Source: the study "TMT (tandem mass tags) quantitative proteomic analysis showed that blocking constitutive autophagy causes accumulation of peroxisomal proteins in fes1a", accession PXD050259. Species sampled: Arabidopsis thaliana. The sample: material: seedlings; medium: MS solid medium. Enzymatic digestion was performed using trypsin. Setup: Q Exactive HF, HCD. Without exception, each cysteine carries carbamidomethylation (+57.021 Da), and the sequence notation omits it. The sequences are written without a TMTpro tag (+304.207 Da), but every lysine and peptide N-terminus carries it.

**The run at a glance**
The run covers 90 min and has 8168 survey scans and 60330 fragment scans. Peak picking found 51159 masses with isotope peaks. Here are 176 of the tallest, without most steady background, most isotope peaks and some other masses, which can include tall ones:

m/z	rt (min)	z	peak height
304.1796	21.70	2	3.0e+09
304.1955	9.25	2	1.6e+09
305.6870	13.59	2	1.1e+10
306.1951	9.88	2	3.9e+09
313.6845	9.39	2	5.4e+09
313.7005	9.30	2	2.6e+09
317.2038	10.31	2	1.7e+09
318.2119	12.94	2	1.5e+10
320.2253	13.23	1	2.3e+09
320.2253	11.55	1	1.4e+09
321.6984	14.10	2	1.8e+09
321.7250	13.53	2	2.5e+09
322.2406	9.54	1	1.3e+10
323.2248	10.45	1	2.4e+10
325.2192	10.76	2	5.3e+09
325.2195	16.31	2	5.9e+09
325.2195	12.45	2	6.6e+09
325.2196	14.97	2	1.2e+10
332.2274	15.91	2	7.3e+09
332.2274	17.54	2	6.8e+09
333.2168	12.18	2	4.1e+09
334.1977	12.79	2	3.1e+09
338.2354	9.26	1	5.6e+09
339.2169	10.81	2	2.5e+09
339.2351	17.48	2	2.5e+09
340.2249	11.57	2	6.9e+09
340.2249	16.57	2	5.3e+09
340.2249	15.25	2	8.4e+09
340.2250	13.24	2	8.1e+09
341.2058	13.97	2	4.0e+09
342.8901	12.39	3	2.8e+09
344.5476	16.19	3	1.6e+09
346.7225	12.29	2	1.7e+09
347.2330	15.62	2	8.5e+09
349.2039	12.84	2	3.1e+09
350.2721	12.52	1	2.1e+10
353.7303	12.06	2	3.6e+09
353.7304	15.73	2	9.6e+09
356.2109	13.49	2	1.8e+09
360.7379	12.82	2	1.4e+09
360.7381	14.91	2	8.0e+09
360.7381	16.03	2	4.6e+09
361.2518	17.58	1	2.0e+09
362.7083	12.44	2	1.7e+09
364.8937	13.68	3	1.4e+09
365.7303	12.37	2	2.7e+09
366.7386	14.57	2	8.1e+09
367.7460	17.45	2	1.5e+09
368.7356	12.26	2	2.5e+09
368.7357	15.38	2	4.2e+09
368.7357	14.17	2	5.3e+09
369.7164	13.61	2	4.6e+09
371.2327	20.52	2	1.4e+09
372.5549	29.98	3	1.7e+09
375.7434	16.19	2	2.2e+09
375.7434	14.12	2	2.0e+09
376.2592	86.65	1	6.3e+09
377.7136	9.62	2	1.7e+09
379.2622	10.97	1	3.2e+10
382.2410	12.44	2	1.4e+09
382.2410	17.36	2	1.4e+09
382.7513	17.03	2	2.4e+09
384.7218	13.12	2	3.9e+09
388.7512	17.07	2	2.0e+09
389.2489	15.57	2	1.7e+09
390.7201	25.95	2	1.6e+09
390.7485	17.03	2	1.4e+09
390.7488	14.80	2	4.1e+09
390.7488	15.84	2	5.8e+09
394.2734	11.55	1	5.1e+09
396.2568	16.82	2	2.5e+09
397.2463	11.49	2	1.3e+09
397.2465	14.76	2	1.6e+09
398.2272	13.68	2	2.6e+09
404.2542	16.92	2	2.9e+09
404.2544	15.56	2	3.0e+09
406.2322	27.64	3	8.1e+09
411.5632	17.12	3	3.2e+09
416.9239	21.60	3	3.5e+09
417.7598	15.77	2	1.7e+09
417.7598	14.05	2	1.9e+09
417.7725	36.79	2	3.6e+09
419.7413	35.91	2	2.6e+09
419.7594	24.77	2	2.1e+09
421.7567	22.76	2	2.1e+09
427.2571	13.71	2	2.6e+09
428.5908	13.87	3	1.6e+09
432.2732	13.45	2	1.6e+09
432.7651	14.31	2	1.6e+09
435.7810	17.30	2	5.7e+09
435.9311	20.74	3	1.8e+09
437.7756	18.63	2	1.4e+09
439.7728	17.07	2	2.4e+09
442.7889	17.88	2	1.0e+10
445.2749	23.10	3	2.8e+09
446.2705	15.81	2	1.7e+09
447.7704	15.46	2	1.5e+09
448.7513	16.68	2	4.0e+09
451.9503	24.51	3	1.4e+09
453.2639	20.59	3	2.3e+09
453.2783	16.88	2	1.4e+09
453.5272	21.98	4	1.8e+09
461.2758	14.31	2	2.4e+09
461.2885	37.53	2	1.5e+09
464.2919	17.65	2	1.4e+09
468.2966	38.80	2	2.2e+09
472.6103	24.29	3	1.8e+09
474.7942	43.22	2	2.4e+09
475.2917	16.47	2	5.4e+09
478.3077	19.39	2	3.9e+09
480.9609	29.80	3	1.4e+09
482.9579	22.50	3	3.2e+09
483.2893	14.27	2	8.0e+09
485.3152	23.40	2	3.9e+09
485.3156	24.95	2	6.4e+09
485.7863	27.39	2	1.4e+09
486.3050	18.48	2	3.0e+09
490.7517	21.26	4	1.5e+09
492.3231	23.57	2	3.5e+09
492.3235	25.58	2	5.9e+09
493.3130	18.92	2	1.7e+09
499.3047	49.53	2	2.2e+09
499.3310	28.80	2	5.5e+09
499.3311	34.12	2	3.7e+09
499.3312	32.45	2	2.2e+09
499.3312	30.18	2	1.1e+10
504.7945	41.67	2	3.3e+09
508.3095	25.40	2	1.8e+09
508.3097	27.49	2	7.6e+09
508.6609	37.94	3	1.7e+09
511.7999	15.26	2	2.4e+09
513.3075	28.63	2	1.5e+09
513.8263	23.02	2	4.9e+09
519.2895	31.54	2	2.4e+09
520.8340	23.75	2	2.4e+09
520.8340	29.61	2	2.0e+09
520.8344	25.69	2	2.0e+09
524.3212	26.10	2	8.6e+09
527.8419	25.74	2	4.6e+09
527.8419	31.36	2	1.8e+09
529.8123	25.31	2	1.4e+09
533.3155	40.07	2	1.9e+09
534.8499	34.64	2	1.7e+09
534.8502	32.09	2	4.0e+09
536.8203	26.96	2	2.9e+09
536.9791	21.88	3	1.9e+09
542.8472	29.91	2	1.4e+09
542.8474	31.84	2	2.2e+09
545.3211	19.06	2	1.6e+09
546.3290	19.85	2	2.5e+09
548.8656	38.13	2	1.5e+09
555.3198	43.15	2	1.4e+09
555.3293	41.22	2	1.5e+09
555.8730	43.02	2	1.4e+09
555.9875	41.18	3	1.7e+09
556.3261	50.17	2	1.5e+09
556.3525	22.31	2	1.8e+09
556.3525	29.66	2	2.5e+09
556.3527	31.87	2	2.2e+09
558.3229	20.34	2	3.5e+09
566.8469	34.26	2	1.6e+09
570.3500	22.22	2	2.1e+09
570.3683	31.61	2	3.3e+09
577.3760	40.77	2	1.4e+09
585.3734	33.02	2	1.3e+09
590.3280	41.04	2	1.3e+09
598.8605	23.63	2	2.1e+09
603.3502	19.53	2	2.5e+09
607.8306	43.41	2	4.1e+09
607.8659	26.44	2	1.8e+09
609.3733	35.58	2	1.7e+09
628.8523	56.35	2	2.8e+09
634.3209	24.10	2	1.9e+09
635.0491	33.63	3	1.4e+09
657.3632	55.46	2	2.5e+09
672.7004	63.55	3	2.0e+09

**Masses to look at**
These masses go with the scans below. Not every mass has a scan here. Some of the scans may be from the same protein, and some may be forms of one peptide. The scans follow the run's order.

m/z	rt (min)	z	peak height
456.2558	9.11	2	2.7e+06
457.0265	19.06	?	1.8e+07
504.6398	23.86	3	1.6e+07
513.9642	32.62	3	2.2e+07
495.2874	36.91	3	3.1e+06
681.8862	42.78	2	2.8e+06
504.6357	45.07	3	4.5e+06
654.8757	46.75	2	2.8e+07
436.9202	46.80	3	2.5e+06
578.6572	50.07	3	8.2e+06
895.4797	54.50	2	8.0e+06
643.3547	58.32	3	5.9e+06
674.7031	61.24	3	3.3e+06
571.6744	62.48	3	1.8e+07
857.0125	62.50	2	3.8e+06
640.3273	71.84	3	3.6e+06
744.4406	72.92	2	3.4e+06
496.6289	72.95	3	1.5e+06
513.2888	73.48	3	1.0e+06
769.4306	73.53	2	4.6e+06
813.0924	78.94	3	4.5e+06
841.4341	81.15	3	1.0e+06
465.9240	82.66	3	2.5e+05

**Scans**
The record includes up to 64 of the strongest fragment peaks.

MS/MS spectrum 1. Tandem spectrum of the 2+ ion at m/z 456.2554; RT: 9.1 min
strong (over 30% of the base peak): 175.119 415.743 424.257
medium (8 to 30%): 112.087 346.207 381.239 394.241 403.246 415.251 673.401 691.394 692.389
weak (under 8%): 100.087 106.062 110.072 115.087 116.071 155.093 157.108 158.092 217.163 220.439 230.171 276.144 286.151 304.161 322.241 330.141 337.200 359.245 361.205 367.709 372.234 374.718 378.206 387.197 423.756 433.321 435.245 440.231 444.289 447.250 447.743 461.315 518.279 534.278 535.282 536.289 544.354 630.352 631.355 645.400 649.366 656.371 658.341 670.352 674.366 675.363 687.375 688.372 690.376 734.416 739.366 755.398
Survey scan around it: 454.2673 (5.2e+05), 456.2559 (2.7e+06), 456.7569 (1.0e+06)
Candidates: no peptide assigned

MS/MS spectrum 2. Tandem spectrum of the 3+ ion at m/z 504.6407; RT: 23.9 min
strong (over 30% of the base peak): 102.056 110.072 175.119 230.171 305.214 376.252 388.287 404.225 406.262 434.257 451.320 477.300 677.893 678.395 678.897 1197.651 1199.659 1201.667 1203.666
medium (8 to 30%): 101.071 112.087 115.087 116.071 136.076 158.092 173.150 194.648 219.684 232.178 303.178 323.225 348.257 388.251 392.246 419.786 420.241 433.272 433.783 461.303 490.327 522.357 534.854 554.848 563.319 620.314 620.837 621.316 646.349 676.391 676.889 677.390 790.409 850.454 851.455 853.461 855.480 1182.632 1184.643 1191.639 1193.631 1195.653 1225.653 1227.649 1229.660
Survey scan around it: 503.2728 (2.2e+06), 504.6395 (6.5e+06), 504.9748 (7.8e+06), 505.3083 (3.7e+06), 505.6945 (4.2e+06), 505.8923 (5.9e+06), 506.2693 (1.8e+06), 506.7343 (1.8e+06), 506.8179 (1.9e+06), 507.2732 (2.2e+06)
Candidates:
#1 EKLETQR (firm)
Source protein: Protein CROWDED NUCLEI 4 (CRWN4, Q9FLH0)
Peak identities: 175.12 -> y1, 303.18 -> y2, 404.23 -> y3, 646.35 -> y5, 434.26 -> b1, 433.78 -> b2++, 490.33 -> b3++, 554.85 -> b4++, 158.09 -> y1-NH3, 406.26 -> a1, 101.07 -> Imm-Q, 102.06 -> Imm-E, 112.09 -> Imm-R-NH3, 305.21 -> intact tag

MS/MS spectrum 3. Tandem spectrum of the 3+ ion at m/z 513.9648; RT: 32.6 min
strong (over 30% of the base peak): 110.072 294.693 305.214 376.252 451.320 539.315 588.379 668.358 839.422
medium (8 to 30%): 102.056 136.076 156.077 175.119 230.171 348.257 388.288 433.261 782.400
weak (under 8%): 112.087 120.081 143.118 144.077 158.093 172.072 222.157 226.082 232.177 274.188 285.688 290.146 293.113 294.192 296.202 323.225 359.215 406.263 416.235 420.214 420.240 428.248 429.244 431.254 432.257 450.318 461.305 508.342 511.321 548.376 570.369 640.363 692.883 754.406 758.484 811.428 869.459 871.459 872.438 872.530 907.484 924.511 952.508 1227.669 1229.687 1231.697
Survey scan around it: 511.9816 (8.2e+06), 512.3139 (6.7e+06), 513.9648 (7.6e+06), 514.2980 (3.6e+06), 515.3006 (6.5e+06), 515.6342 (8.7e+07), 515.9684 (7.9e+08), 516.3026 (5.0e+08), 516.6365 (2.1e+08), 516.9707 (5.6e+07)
Candidates:
#1 AYENGIHK (firm)
Source protein: Citrate synthase 4, mitochondrial (CSY4, P20115)
Peak identities: 451.32 -> y1, 588.38 -> y2, 294.69 -> y2++, 758.48 -> y4, 872.53 -> y5, 376.25 -> b1, 539.32 -> b2, 668.36 -> b3, 782.40 -> b4, 839.42 -> b5, 952.51 -> b6, 570.37 -> y2-H2O, 348.26 -> a1, 511.32 -> a2, 640.36 -> a3, 754.41 -> a4, 811.43 -> a5, 924.51 -> a6, 144.08 -> int(NG-CO), 172.07 -> int(NG), 293.11 -> int(YE), 102.06 -> Imm-E, 110.07 -> Imm-H, 136.08 -> Imm-Y, 305.21 -> intact tag

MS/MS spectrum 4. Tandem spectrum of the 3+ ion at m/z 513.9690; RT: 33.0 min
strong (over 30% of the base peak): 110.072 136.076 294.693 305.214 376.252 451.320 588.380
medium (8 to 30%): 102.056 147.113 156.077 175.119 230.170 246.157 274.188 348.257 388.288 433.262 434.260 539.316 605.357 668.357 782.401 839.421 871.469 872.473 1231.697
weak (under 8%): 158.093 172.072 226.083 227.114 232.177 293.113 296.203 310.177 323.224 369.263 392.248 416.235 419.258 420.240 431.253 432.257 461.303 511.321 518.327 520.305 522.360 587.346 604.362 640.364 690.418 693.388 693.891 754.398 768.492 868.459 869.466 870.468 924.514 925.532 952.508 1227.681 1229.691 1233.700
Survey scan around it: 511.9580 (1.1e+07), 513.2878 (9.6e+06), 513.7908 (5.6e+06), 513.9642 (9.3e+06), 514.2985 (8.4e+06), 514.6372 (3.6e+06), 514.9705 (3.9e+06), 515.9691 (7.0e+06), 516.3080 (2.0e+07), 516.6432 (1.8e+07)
Same precursor as scan 3 and at about the same time. Recurring here: that scan's b2, b3, b4, b5, b6, y1, y2 and y2++.
Candidates:
#1 AYENGIHK (good)
Source protein: Citrate synthase 4, mitochondrial (CSY4, P20115)
Peak identities: 451.32 -> y1, 588.38 -> y2, 294.69 -> y2++, 376.25 -> b1, 539.32 -> b2, 668.36 -> b3, 782.40 -> b4, 839.42 -> b5, 952.51 -> b6, 348.26 -> a1, 511.32 -> a2, 640.36 -> a3, 924.51 -> a6, 172.07 -> int(NG), 293.11 -> int(YE), 102.06 -> Imm-E, 110.07 -> Imm-H, 136.08 -> Imm-Y, 305.21 -> intact tag

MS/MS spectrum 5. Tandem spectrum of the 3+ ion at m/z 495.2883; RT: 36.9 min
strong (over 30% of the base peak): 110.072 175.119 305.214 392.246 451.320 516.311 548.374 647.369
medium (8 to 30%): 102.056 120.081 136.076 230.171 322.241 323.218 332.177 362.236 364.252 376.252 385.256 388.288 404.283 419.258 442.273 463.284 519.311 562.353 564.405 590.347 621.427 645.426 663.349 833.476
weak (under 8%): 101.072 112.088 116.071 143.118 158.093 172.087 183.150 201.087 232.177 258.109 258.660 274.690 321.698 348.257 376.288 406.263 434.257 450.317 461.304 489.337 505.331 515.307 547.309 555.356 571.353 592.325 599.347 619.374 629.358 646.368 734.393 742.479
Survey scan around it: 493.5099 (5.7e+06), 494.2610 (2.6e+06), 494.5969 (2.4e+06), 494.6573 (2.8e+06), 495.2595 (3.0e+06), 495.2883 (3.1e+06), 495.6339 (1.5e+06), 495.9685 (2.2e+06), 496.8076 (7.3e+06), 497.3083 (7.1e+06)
Candidates:
#1 GPGM(ox)AEGLK (firm)
Source protein: 2-dehydro-3-deoxyphosphooctonate aldolase 1 (KDSA1, Q9AV97) (or a close relative)
Peak identities: 451.32 -> y1, 564.41 -> y2, 621.43 -> y3, 362.24 -> b1, 516.31 -> b3, 663.35 -> b4, 599.35 -> b4-CH4SO, 258.11 -> int(AEG), 102.06 -> Imm-E, 305.21 -> intact tag

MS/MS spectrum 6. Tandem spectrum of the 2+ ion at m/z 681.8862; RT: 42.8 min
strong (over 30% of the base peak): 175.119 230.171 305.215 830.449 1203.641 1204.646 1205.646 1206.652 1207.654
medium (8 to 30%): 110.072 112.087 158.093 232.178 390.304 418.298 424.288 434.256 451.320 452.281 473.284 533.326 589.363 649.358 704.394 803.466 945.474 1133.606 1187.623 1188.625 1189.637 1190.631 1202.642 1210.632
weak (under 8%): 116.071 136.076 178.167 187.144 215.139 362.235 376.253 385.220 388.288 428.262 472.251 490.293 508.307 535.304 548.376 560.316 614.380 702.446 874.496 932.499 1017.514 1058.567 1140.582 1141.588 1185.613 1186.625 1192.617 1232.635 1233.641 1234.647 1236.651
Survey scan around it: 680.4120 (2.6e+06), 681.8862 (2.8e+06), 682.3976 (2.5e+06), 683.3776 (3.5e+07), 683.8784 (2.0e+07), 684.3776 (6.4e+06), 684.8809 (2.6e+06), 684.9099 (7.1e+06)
Candidates:
#1 LDGGGVASGGLR (firm)
Source protein: 2-dehydro-3-deoxyphosphooctonate aldolase 1 (KDSA1, Q9AV97) (or a close relative)
Peak identities: 175.12 -> y1, 560.32 -> y6, 830.45 -> y10, 945.47 -> y11, 418.30 -> b1, 533.33 -> b2, 704.39 -> b5, 803.47 -> b6, 874.50 -> b7, 158.09 -> y1-NH3, 385.22 -> y4-NH3, 472.25 -> y5-NH3, 390.30 -> a1, 112.09 -> Imm-R-NH3, 305.22 -> intact tag

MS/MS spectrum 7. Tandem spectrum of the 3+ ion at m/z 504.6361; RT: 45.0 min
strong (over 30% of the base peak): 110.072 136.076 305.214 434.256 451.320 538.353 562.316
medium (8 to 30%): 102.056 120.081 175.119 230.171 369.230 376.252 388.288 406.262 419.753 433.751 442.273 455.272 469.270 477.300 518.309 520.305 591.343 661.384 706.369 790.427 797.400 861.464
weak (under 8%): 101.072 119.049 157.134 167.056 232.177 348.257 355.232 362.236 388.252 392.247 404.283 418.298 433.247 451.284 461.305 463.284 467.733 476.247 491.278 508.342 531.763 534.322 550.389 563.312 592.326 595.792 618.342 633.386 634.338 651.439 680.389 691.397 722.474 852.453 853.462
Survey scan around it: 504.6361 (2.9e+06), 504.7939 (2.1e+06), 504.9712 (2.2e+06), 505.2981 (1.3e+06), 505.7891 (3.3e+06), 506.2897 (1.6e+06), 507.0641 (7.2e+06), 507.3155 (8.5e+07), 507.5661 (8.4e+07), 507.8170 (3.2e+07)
Candidates:
#1 EQVEALSK (firm)
Source protein: Citrate synthase 4, mitochondrial (CSY4, P20115)
Peak identities: 451.32 -> y1, 538.35 -> y2, 651.44 -> y3, 722.47 -> y4, 434.26 -> b1, 562.32 -> b2, 661.38 -> b3, 790.43 -> b4, 861.46 -> b5, 406.26 -> a1, 534.32 -> a2, 633.39 -> a3, 101.07 -> Imm-Q, 102.06 -> Imm-E, 305.21 -> intact tag

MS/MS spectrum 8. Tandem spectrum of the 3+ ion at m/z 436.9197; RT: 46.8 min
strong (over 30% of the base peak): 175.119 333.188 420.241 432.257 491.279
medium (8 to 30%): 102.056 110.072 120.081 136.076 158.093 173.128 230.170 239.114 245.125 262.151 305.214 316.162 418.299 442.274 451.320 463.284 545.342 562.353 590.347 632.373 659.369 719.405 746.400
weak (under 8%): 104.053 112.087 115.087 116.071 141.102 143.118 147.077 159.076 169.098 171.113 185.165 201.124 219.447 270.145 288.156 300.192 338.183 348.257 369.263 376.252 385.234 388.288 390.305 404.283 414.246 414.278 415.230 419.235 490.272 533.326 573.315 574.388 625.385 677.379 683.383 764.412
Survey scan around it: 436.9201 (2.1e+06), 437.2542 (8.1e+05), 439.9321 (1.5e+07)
Candidates:
#1 DAVSSIVASR (firm)
Source protein: Flavonol 3-O-glucosyltransferase UGT71C4 (UGT71C4, Q9LML6)
Peak identities: 175.12 -> y1, 262.15 -> y2, 333.19 -> y3, 432.26 -> y4, 545.34 -> y5, 632.37 -> y6, 719.41 -> y7, 420.24 -> b1, 491.28 -> b2, 590.35 -> b3, 677.38 -> b4, 764.41 -> b5, 158.09 -> y1-NH3, 245.13 -> y2-NH3, 316.16 -> y3-NH3, 414.25 -> y4-H2O, 415.23 -> y4-NH3, 659.37 -> b4-H2O, 746.40 -> b5-H2O, 463.28 -> a2, 562.35 -> a3, 143.12 -> int(AV-CO), 159.08 -> int(AS), 171.11 -> int(AV), 173.13 -> int(SI-CO), 201.12 -> int(SI), 270.15 -> int(SSI-H2O), 288.16 -> int(SSI), 300.19 -> int(SIV), 112.09 -> Imm-R-NH3, 305.21 -> intact tag

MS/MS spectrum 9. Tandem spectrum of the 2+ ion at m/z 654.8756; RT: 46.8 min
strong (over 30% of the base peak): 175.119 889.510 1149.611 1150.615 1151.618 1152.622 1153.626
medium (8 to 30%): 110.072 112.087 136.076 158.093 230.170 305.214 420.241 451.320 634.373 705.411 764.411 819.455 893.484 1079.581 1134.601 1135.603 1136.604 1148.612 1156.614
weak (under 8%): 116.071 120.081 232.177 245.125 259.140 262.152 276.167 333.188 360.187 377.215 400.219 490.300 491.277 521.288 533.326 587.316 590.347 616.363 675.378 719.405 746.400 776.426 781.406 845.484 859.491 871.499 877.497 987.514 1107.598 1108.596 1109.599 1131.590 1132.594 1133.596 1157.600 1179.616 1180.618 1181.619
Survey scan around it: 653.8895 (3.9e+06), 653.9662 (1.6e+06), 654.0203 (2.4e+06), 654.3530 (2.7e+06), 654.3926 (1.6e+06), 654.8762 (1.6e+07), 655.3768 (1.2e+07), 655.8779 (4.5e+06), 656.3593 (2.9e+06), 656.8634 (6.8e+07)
The same neutral mass as scan 8, at another charge and at about the same time. The peaks in common include that scan's b1, b2, b3, b5, y1, y2, y3 and y7.
Candidates:
#1 DAVSSIVASR (firm)
Source protein: Flavonol 3-O-glucosyltransferase UGT71C4 (UGT71C4, Q9LML6)
Peak identities: 175.12 -> y1, 262.15 -> y2, 333.19 -> y3, 719.41 -> y7, 889.51 -> y9, 420.24 -> b1, 491.28 -> b2, 590.35 -> b3, 764.41 -> b5, 877.50 -> b6, 158.09 -> y1-NH3, 245.13 -> y2-NH3, 871.50 -> y9-H2O, 746.40 -> b5-H2O, 859.49 -> b6-H2O, 112.09 -> Imm-R-NH3, 305.21 -> intact tag
Probably co-isolated: DLTANLTTR, charge 2, m/z 654.88; its peaks: 276.17 -> y2, 377.22 -> y3, 490.30 -> y4, 533.33 -> b2, 634.37 -> b3, 675.38 -> y6, 705.41 -> b4, 776.43 -> y7, 819.46 -> b5

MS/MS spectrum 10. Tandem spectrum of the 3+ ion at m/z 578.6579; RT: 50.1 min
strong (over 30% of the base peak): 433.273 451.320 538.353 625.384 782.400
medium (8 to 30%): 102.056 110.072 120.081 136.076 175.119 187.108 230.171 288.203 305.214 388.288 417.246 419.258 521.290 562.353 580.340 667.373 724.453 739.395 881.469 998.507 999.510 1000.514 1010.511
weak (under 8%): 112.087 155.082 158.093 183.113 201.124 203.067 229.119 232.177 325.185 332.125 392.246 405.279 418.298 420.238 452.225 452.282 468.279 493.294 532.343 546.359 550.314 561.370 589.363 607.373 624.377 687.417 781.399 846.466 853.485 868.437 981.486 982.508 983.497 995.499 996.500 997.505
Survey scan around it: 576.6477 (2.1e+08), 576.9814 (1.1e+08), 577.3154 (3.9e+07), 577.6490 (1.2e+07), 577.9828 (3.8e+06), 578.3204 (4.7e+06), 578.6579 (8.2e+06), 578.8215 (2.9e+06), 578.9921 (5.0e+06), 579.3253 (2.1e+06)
Candidates:
#1 QFSDVEVSSK (firm)
Source protein: Leucine-rich repeat receptor protein kinase HPCA1 (HPCA1, Q8GZ99)
Peak identities: 451.32 -> y1, 538.35 -> y2, 625.38 -> y3, 724.45 -> y4, 433.27 -> b1, 580.34 -> b2, 667.37 -> b3, 782.40 -> b4, 881.47 -> b5, 1010.51 -> b6, 607.37 -> y3-H2O, 405.28 -> a1, 187.11 -> int(VS), 201.12 -> int(VE-CO), 203.07 -> int(SD), 229.12 -> int(VE), 102.06 -> Imm-E, 120.08 -> Imm-F, 305.21 -> intact tag

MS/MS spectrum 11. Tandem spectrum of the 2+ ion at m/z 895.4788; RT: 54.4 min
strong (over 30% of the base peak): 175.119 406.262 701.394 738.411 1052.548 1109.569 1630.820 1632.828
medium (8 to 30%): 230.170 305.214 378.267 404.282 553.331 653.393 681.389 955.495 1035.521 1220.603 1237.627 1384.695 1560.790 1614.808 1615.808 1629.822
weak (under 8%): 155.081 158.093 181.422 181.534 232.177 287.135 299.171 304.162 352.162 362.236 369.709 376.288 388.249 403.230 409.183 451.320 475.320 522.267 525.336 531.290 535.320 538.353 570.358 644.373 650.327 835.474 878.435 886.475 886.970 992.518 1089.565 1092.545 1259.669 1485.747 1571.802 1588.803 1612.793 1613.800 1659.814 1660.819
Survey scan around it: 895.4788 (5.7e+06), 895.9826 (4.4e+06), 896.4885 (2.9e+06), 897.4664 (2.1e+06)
Candidates: unidentified

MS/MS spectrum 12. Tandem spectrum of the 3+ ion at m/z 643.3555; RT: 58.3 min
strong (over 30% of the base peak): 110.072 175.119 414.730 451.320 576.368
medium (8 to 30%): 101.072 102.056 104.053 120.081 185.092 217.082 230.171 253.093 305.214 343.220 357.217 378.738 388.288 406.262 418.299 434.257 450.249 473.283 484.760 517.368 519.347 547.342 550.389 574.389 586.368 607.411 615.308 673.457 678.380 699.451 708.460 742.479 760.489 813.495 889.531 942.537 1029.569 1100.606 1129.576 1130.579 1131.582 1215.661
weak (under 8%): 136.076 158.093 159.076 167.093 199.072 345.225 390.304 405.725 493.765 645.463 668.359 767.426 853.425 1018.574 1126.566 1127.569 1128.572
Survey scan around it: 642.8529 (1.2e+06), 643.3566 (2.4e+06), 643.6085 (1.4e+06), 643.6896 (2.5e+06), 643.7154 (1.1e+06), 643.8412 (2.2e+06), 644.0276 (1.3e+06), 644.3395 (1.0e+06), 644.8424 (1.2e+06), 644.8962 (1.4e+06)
Candidates:
#1 TLGHDASENILQAVR (firm)
Source protein: Apyrase 2 (APY2, Q9SPM5)
Peak identities: 175.12 -> y1, 345.23 -> y3, 473.28 -> y4, 586.37 -> y5, 699.45 -> y6, 813.50 -> y7, 942.54 -> y8, 1029.57 -> y9, 1100.61 -> y10, 406.26 -> b1, 519.35 -> b2, 576.37 -> b3, 357.22 -> b4++, 414.73 -> b5++, 450.25 -> b6++, 493.77 -> b7++, 615.31 -> b9++, 158.09 -> y1-NH3, 405.73 -> b5-H2O++, 484.76 -> b7-H2O++, 159.08 -> int(AS), 199.07 -> int(SE-H2O), 217.08 -> int(SE), 253.09 -> int(HD), 101.07 -> Imm-Q, 102.06 -> Imm-E, 110.07 -> Imm-H, 305.21 -> intact tag

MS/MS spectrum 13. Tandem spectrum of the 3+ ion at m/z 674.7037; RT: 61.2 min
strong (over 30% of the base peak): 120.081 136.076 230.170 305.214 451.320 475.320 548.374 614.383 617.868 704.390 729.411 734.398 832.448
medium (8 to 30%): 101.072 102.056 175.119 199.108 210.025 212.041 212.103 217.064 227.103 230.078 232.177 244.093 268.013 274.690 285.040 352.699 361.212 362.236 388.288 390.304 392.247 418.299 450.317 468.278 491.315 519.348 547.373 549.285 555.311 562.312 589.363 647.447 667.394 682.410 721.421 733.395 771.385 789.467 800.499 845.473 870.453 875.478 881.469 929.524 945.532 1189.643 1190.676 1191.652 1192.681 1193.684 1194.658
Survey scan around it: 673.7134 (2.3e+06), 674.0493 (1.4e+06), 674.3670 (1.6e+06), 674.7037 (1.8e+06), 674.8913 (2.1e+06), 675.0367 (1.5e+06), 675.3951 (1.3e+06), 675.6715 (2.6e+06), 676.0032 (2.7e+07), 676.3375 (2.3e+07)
Candidates:
#1 GINDQIM(ox)SIDYK via the M+1 peak (firm)
Source protein: Nuclear transport factor 2 (NTF2) family protein with RNA binding (RRM-RBD-RNP motifs) domain-containing protein (At2g03640, F4IT98)
Peak identities: 451.32 -> y1, 614.38 -> y2, 729.41 -> y3, 929.52 -> y5, 1189.64 -> y7, 362.24 -> b1, 475.32 -> b2, 589.36 -> b3, 704.39 -> b4, 832.45 -> b5, 945.53 -> b6, 101.07 -> Imm-Q, 136.08 -> Imm-Y, 305.21 -> intact tag

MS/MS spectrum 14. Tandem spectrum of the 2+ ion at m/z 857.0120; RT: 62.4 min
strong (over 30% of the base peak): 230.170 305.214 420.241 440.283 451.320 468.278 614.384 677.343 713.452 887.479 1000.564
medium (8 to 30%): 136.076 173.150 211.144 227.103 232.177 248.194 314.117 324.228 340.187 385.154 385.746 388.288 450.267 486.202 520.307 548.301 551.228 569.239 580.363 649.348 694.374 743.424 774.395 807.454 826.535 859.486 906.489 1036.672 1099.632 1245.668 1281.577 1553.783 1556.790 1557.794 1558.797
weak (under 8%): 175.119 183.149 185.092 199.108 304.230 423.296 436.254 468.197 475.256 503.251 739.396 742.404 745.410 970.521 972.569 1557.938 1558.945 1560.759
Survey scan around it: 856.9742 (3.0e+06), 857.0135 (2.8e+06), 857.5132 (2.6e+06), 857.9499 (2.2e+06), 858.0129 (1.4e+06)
Candidates:
#1 DQEPLIVYK (firm)
Source protein: Fasciclin-like arabinogalactan protein 2 (FLA2, Q9SU13)
Peak identities: 451.32 -> y1, 614.38 -> y2, 713.45 -> y3, 826.54 -> y4, 1036.67 -> y6, 420.24 -> b1, 548.30 -> b2, 677.34 -> b3, 774.40 -> b4, 887.48 -> b5, 1000.56 -> b6, 1099.63 -> b7, 1245.67 -> b8-NH3, 520.31 -> a2, 649.35 -> a3, 859.49 -> a5, 972.57 -> a6, 324.23 -> int(PLI), 340.19 -> int(EPL), 423.30 -> int(PLIV), 136.08 -> Imm-Y, 305.21 -> intact tag
Probably co-isolated: YPEIYYEK, charge 2, m/z 856.98; its peaks: 580.36 -> y2, 694.37 -> b3, 743.42 -> y3, 807.45 -> b4, 906.49 -> y4, 970.52 -> b5

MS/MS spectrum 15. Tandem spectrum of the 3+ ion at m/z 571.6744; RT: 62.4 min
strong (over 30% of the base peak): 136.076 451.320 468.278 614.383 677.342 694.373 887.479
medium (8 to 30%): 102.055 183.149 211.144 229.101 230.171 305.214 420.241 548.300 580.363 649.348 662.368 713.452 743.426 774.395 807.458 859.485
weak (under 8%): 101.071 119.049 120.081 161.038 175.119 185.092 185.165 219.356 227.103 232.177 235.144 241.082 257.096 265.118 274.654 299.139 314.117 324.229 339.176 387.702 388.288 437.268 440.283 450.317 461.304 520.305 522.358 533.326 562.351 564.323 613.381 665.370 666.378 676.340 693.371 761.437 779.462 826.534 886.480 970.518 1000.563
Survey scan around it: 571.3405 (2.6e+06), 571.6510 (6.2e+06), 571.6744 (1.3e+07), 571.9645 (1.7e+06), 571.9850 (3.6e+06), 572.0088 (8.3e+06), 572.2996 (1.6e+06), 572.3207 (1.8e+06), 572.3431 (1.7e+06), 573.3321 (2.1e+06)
The same neutral mass as scan 14, at another charge and at about the same time. Shared peaks include that scan's b3, b4, b5, b6, y1, y2, y3 and y4.
Candidates:
#1 DQEPLIVYK (firm)
Source protein: Fasciclin-like arabinogalactan protein 2 (FLA2, Q9SU13)
Peak identities: 451.32 -> y1, 614.38 -> y2, 713.45 -> y3, 826.53 -> y4, 420.24 -> b1, 548.30 -> b2, 677.34 -> b3, 774.40 -> b4, 887.48 -> b5, 1000.56 -> b6, 520.31 -> a2, 649.35 -> a3, 859.49 -> a5, 183.15 -> int(PL-CO), 211.14 -> int(PL), 227.10 -> int(EP), 324.23 -> int(PLI), 101.07 -> Imm-Q, 102.06 -> Imm-E, 136.08 -> Imm-Y, 305.21 -> intact tag

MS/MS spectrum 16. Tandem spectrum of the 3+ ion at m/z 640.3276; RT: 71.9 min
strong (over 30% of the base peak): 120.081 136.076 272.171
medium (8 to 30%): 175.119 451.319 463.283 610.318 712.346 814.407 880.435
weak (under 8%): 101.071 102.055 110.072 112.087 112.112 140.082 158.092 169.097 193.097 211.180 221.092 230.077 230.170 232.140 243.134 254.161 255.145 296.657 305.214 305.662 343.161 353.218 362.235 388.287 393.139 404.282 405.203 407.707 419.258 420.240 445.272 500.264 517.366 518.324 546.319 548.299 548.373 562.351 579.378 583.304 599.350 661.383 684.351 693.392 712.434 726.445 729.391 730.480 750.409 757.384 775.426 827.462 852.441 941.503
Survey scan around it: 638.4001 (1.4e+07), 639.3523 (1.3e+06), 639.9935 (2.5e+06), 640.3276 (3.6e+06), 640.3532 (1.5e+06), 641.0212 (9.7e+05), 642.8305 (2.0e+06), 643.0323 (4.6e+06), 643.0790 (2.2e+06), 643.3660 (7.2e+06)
Candidates:
#1 GTM(ox)FGYNDLIVDPR via the M+1 peak (firm)
Source protein: 2-dehydro-3-deoxyphosphooctonate aldolase 1 (KDSA1, Q9AV97) (or a close relative)
Peak identities: 175.12 -> y1, 272.17 -> y2, 599.35 -> y5, 712.43 -> y6, 827.46 -> y7, 941.50 -> y8, 362.24 -> b1, 463.28 -> b2, 610.32 -> b3, 757.38 -> b4, 814.41 -> b5, 158.09 -> y1-NH3, 254.16 -> y2-H2O, 255.15 -> y2-NH3, 445.27 -> b2-H2O, 546.32 -> b3-CH4SO, 693.39 -> b4-CH4SO, 750.41 -> b5-CH4SO, 729.39 -> a4, 193.10 -> int(GY-CO), 221.09 -> int(GY), 230.08 -> int(ND), 343.16 -> int(NDL), 393.14 -> int(YND), 112.09 -> Imm-R-NH3, 120.08 -> Imm-F, 136.08 -> Imm-Y, 305.21 -> intact tag

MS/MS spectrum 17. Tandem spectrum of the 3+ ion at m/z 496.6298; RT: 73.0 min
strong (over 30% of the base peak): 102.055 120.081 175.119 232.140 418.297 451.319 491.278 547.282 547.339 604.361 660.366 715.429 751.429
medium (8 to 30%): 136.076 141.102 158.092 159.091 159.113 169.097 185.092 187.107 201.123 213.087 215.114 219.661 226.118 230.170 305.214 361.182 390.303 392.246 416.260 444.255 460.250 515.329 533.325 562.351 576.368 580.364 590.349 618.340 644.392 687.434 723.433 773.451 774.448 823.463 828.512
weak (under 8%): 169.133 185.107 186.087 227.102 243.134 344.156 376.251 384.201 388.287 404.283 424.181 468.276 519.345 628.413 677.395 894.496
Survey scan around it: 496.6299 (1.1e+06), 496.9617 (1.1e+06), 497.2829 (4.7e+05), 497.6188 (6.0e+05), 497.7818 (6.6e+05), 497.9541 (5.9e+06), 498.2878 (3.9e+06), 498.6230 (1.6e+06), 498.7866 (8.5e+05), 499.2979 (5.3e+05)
Candidates:
#1 LEPAILSVEGR (firm)
Source protein: Probable pre-mRNA-splicing factor ATP-dependent RNA helicase DEAH9 (At4g18465, F4JRJ6)
Peak identities: 175.12 -> y1, 232.14 -> y2, 361.18 -> y3, 460.25 -> y4, 547.28 -> y5, 660.37 -> y6, 773.45 -> y7, 418.30 -> b1, 547.34 -> b2, 644.39 -> b3, 715.43 -> b4, 828.51 -> b5, 158.09 -> y1-NH3, 215.11 -> y2-NH3, 344.16 -> y3-NH3, 390.30 -> a1, 519.35 -> a2, 687.43 -> a4, 102.06 -> Imm-E, 305.21 -> intact tag

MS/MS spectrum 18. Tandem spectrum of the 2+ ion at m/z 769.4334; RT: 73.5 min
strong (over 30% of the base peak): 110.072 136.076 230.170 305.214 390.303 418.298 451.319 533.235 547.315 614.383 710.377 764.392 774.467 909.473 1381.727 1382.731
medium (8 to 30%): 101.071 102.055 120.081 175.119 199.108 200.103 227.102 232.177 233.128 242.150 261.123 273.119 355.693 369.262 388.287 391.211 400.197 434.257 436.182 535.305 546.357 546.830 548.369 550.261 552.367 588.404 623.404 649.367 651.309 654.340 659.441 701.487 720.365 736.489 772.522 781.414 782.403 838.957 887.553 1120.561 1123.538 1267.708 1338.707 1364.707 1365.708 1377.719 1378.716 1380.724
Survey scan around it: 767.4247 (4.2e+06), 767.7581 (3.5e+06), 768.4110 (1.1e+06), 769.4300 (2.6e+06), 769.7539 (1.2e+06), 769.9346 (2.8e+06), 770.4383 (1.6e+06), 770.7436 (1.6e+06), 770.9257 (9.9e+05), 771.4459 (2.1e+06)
Candidates:
#1 LQIDLTPYRD (firm)
Source protein: 2-dehydro-3-deoxyphosphooctonate aldolase 1 (KDSA1, Q9AV97)
Peak identities: 550.26 -> y4, 651.31 -> y5, 764.39 -> y6, 1120.56 -> y9, 418.30 -> b1, 546.36 -> b2, 659.44 -> b3, 774.47 -> b4, 887.55 -> b5, 273.12 -> y2-NH3, 436.18 -> y3-NH3, 533.24 -> y4-NH3, 390.30 -> a1, 101.07 -> Imm-Q, 136.08 -> Imm-Y, 305.21 -> intact tag

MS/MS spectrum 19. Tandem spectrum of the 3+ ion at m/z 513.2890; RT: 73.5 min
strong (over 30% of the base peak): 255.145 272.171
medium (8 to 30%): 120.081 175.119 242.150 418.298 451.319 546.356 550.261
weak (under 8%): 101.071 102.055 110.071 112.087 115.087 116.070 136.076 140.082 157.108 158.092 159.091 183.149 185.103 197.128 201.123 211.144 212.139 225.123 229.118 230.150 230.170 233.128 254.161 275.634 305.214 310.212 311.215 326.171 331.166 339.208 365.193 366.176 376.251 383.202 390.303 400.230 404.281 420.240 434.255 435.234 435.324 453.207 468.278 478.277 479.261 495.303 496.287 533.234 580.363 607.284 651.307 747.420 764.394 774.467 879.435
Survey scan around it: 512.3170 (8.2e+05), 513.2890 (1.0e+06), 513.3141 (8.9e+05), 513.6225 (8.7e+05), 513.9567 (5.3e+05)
The same neutral mass as scan 18, at another charge and at about the same time. Shared peaks include scan 18's b1, b2, b4, y4, y5 and y6.
Candidates:
#1 LQIDLTPYRD (firm)
Source protein: 2-dehydro-3-deoxyphosphooctonate aldolase 1 (KDSA1, Q9AV97)
Peak identities: 453.21 -> y3, 550.26 -> y4, 275.63 -> y4++, 651.31 -> y5, 764.39 -> y6, 418.30 -> b1, 546.36 -> b2, 774.47 -> b4, 533.23 -> y4-NH3, 390.30 -> a1, 101.07 -> Imm-Q, 112.09 -> Imm-R-NH3, 136.08 -> Imm-Y, 305.21 -> intact tag

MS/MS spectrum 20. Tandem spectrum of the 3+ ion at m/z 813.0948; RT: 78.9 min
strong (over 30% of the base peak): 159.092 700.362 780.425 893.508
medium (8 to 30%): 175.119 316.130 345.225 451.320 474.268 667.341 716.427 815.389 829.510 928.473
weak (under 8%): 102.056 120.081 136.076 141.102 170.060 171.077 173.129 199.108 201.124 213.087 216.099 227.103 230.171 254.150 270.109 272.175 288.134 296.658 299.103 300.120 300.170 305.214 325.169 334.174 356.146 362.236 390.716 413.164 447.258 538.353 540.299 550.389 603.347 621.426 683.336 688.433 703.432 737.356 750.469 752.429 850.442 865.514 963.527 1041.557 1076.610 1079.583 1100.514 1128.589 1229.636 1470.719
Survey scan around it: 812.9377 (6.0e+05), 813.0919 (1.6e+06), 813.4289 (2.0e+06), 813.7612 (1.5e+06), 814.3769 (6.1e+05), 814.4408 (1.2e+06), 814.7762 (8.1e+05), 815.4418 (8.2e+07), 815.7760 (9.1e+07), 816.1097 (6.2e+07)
Candidates:
#1 GM(ox)TGLLWETSLLDPEEGIR (firm)
Source protein: Citrate synthase 4, mitochondrial (CSY4, P20115)
Peak identities: 175.12 -> y1, 345.23 -> y3, 474.27 -> y4, 700.36 -> y6, 815.39 -> y7, 928.47 -> y8, 1041.56 -> y9, 1128.59 -> y10, 1229.64 -> y11, 362.24 -> b1, 667.34 -> b4, 780.43 -> b5, 893.51 -> b6, 1079.58 -> b7, 683.34 -> y6-NH3, 716.43 -> b5-CH4SO, 829.51 -> b6-CH4SO, 752.43 -> a5, 865.51 -> a6, 173.13 -> int(SL-CO), 199.11 -> int(PE-CO), 201.12 -> int(SL), 213.09 -> int(DP), 227.10 -> int(PE), 272.18 -> int(LW-CO), 288.13 -> int(WE-CO), 300.17 -> int(LW), 316.13 -> int(WE), 356.15 -> int(PEE), 413.16 -> int(PEEG), 102.06 -> Imm-E, 159.09 -> Imm-W, 305.21 -> intact tag

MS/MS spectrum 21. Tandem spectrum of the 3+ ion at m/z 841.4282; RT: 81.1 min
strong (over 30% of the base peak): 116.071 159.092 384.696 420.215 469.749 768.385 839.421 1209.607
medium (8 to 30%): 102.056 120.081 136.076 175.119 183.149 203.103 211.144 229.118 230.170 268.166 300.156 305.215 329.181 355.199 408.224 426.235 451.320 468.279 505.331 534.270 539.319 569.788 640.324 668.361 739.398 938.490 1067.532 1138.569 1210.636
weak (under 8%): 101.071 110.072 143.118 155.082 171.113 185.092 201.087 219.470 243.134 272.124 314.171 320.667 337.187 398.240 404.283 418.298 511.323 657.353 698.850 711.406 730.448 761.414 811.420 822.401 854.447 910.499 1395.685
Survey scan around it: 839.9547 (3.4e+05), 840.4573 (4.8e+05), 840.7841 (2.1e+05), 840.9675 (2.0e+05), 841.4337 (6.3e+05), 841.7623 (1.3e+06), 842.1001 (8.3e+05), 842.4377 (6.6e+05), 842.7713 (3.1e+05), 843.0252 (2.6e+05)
Candidates:
#1 YGDQAVEAAWPLGSAIEAVSSP (firm)
Source protein: Apyrase 2 (APY2, Q9SPM5)
Peak identities: 116.07 -> y1, 203.10 -> y2, 468.28 -> b1, 640.32 -> b3, 768.39 -> b4, 839.42 -> b5, 938.49 -> b6, 1067.53 -> b7, 1138.57 -> b8, 1209.61 -> b9, 1395.69 -> b10, 185.09 -> y2-H2O, 272.12 -> y3-H2O, 822.40 -> b5-NH3, 910.50 -> a6, 143.12 -> int(AV-CO), 171.11 -> int(AV), 183.15 -> int(PL-CO), 201.09 -> int(EA), 211.14 -> int(PL), 229.12 -> int(VE), 243.13 -> int(IE), 268.17 -> int(PLG), 300.16 -> int(AVE), 314.17 -> int(AIE), 329.18 -> int(LGSA), 355.20 -> int(PLGS), 426.24 -> int(PLGSA), 539.32 -> int(PLGSAI), 101.07 -> Imm-Q, 102.06 -> Imm-E, 136.08 -> Imm-Y, 159.09 -> Imm-W, 305.22 -> intact tag

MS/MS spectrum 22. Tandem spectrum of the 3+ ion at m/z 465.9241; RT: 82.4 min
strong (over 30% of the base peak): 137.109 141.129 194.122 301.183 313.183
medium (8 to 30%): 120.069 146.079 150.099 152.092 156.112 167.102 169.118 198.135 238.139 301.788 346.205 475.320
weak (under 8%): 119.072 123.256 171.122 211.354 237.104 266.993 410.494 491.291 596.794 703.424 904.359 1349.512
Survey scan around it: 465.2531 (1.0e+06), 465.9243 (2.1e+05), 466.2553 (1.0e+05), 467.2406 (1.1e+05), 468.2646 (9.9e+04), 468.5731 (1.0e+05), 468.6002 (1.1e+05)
Candidates: none found

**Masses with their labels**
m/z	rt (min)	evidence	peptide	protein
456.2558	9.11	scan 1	unknown	-
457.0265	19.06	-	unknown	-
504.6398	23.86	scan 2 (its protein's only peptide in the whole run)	EKLETQR	CRWN4 (rests on one peptide)
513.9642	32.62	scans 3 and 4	AYENGIHK	CSY4
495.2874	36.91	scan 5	GPGM(ox)AEGLK	KDSA1 (or a close relative)
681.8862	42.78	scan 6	LDGGGVASGGLR	KDSA1 (or a close relative)
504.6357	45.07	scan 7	EQVEALSK	CSY4
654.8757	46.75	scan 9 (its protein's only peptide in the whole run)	DAVSSIVASR	UGT71C4 (rests on one peptide)
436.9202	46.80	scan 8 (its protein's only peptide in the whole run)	DAVSSIVASR	UGT71C4 (rests on one peptide)
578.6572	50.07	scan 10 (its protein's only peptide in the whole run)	QFSDVEVSSK	HPCA1 (rests on one peptide)
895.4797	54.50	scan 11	unknown	-
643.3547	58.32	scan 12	TLGHDASENILQAVR	APY2
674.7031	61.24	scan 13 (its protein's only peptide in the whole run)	GINDQIM(ox)SIDYK via the M+1 peak	Nuclear transport factor 2 (NTF2) family protein with RNA binding (RRM-RBD-RNP motifs) domain-containing protein (F4IT98) (rests on one peptide)
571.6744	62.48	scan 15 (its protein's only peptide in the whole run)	DQEPLIVYK	FLA2 (rests on one peptide)
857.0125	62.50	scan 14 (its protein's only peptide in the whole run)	DQEPLIVYK	FLA2 (rests on one peptide)
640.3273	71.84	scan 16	GTM(ox)FGYNDLIVDPR via the M+1 peak	KDSA1 (or a close relative)
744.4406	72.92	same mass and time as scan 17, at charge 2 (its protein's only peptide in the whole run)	LEPAILSVEGR	At4g18465 (rests on one peptide)
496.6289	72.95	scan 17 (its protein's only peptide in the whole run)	LEPAILSVEGR	At4g18465 (rests on one peptide)
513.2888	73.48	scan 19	LQIDLTPYRD	KDSA1
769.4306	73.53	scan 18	LQIDLTPYRD	KDSA1
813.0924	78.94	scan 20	GM(ox)TGLLWETSLLDPEEGIR	CSY4
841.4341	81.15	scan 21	YGDQAVEAAWPLGSAIEAVSSP	APY2
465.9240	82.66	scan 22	unknown	-

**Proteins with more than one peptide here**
- Scans 3, 4, 7 and 20: 3 peptides of Citrate synthase 4, mitochondrial (CSY4, P20115). These scans cover residues 82-100, 140-147 and 192-199 of its 474 residues.
- Scans 5, 6, 16, 18 and 19: 4 peptides of 2-dehydro-3-deoxyphosphooctonate aldolase 1 (KDSA1, Q9AV97). These scans cover residues 69-77, 167-180, 208-219 and 281-290 of its 290 residues. 3 of the peptides could also come from a close relative.
- Scans 12 and 21: 2 peptides of Apyrase 2 (APY2, Q9SPM5). These scans cover residues 157-171 and 451-472 of its 472 residues.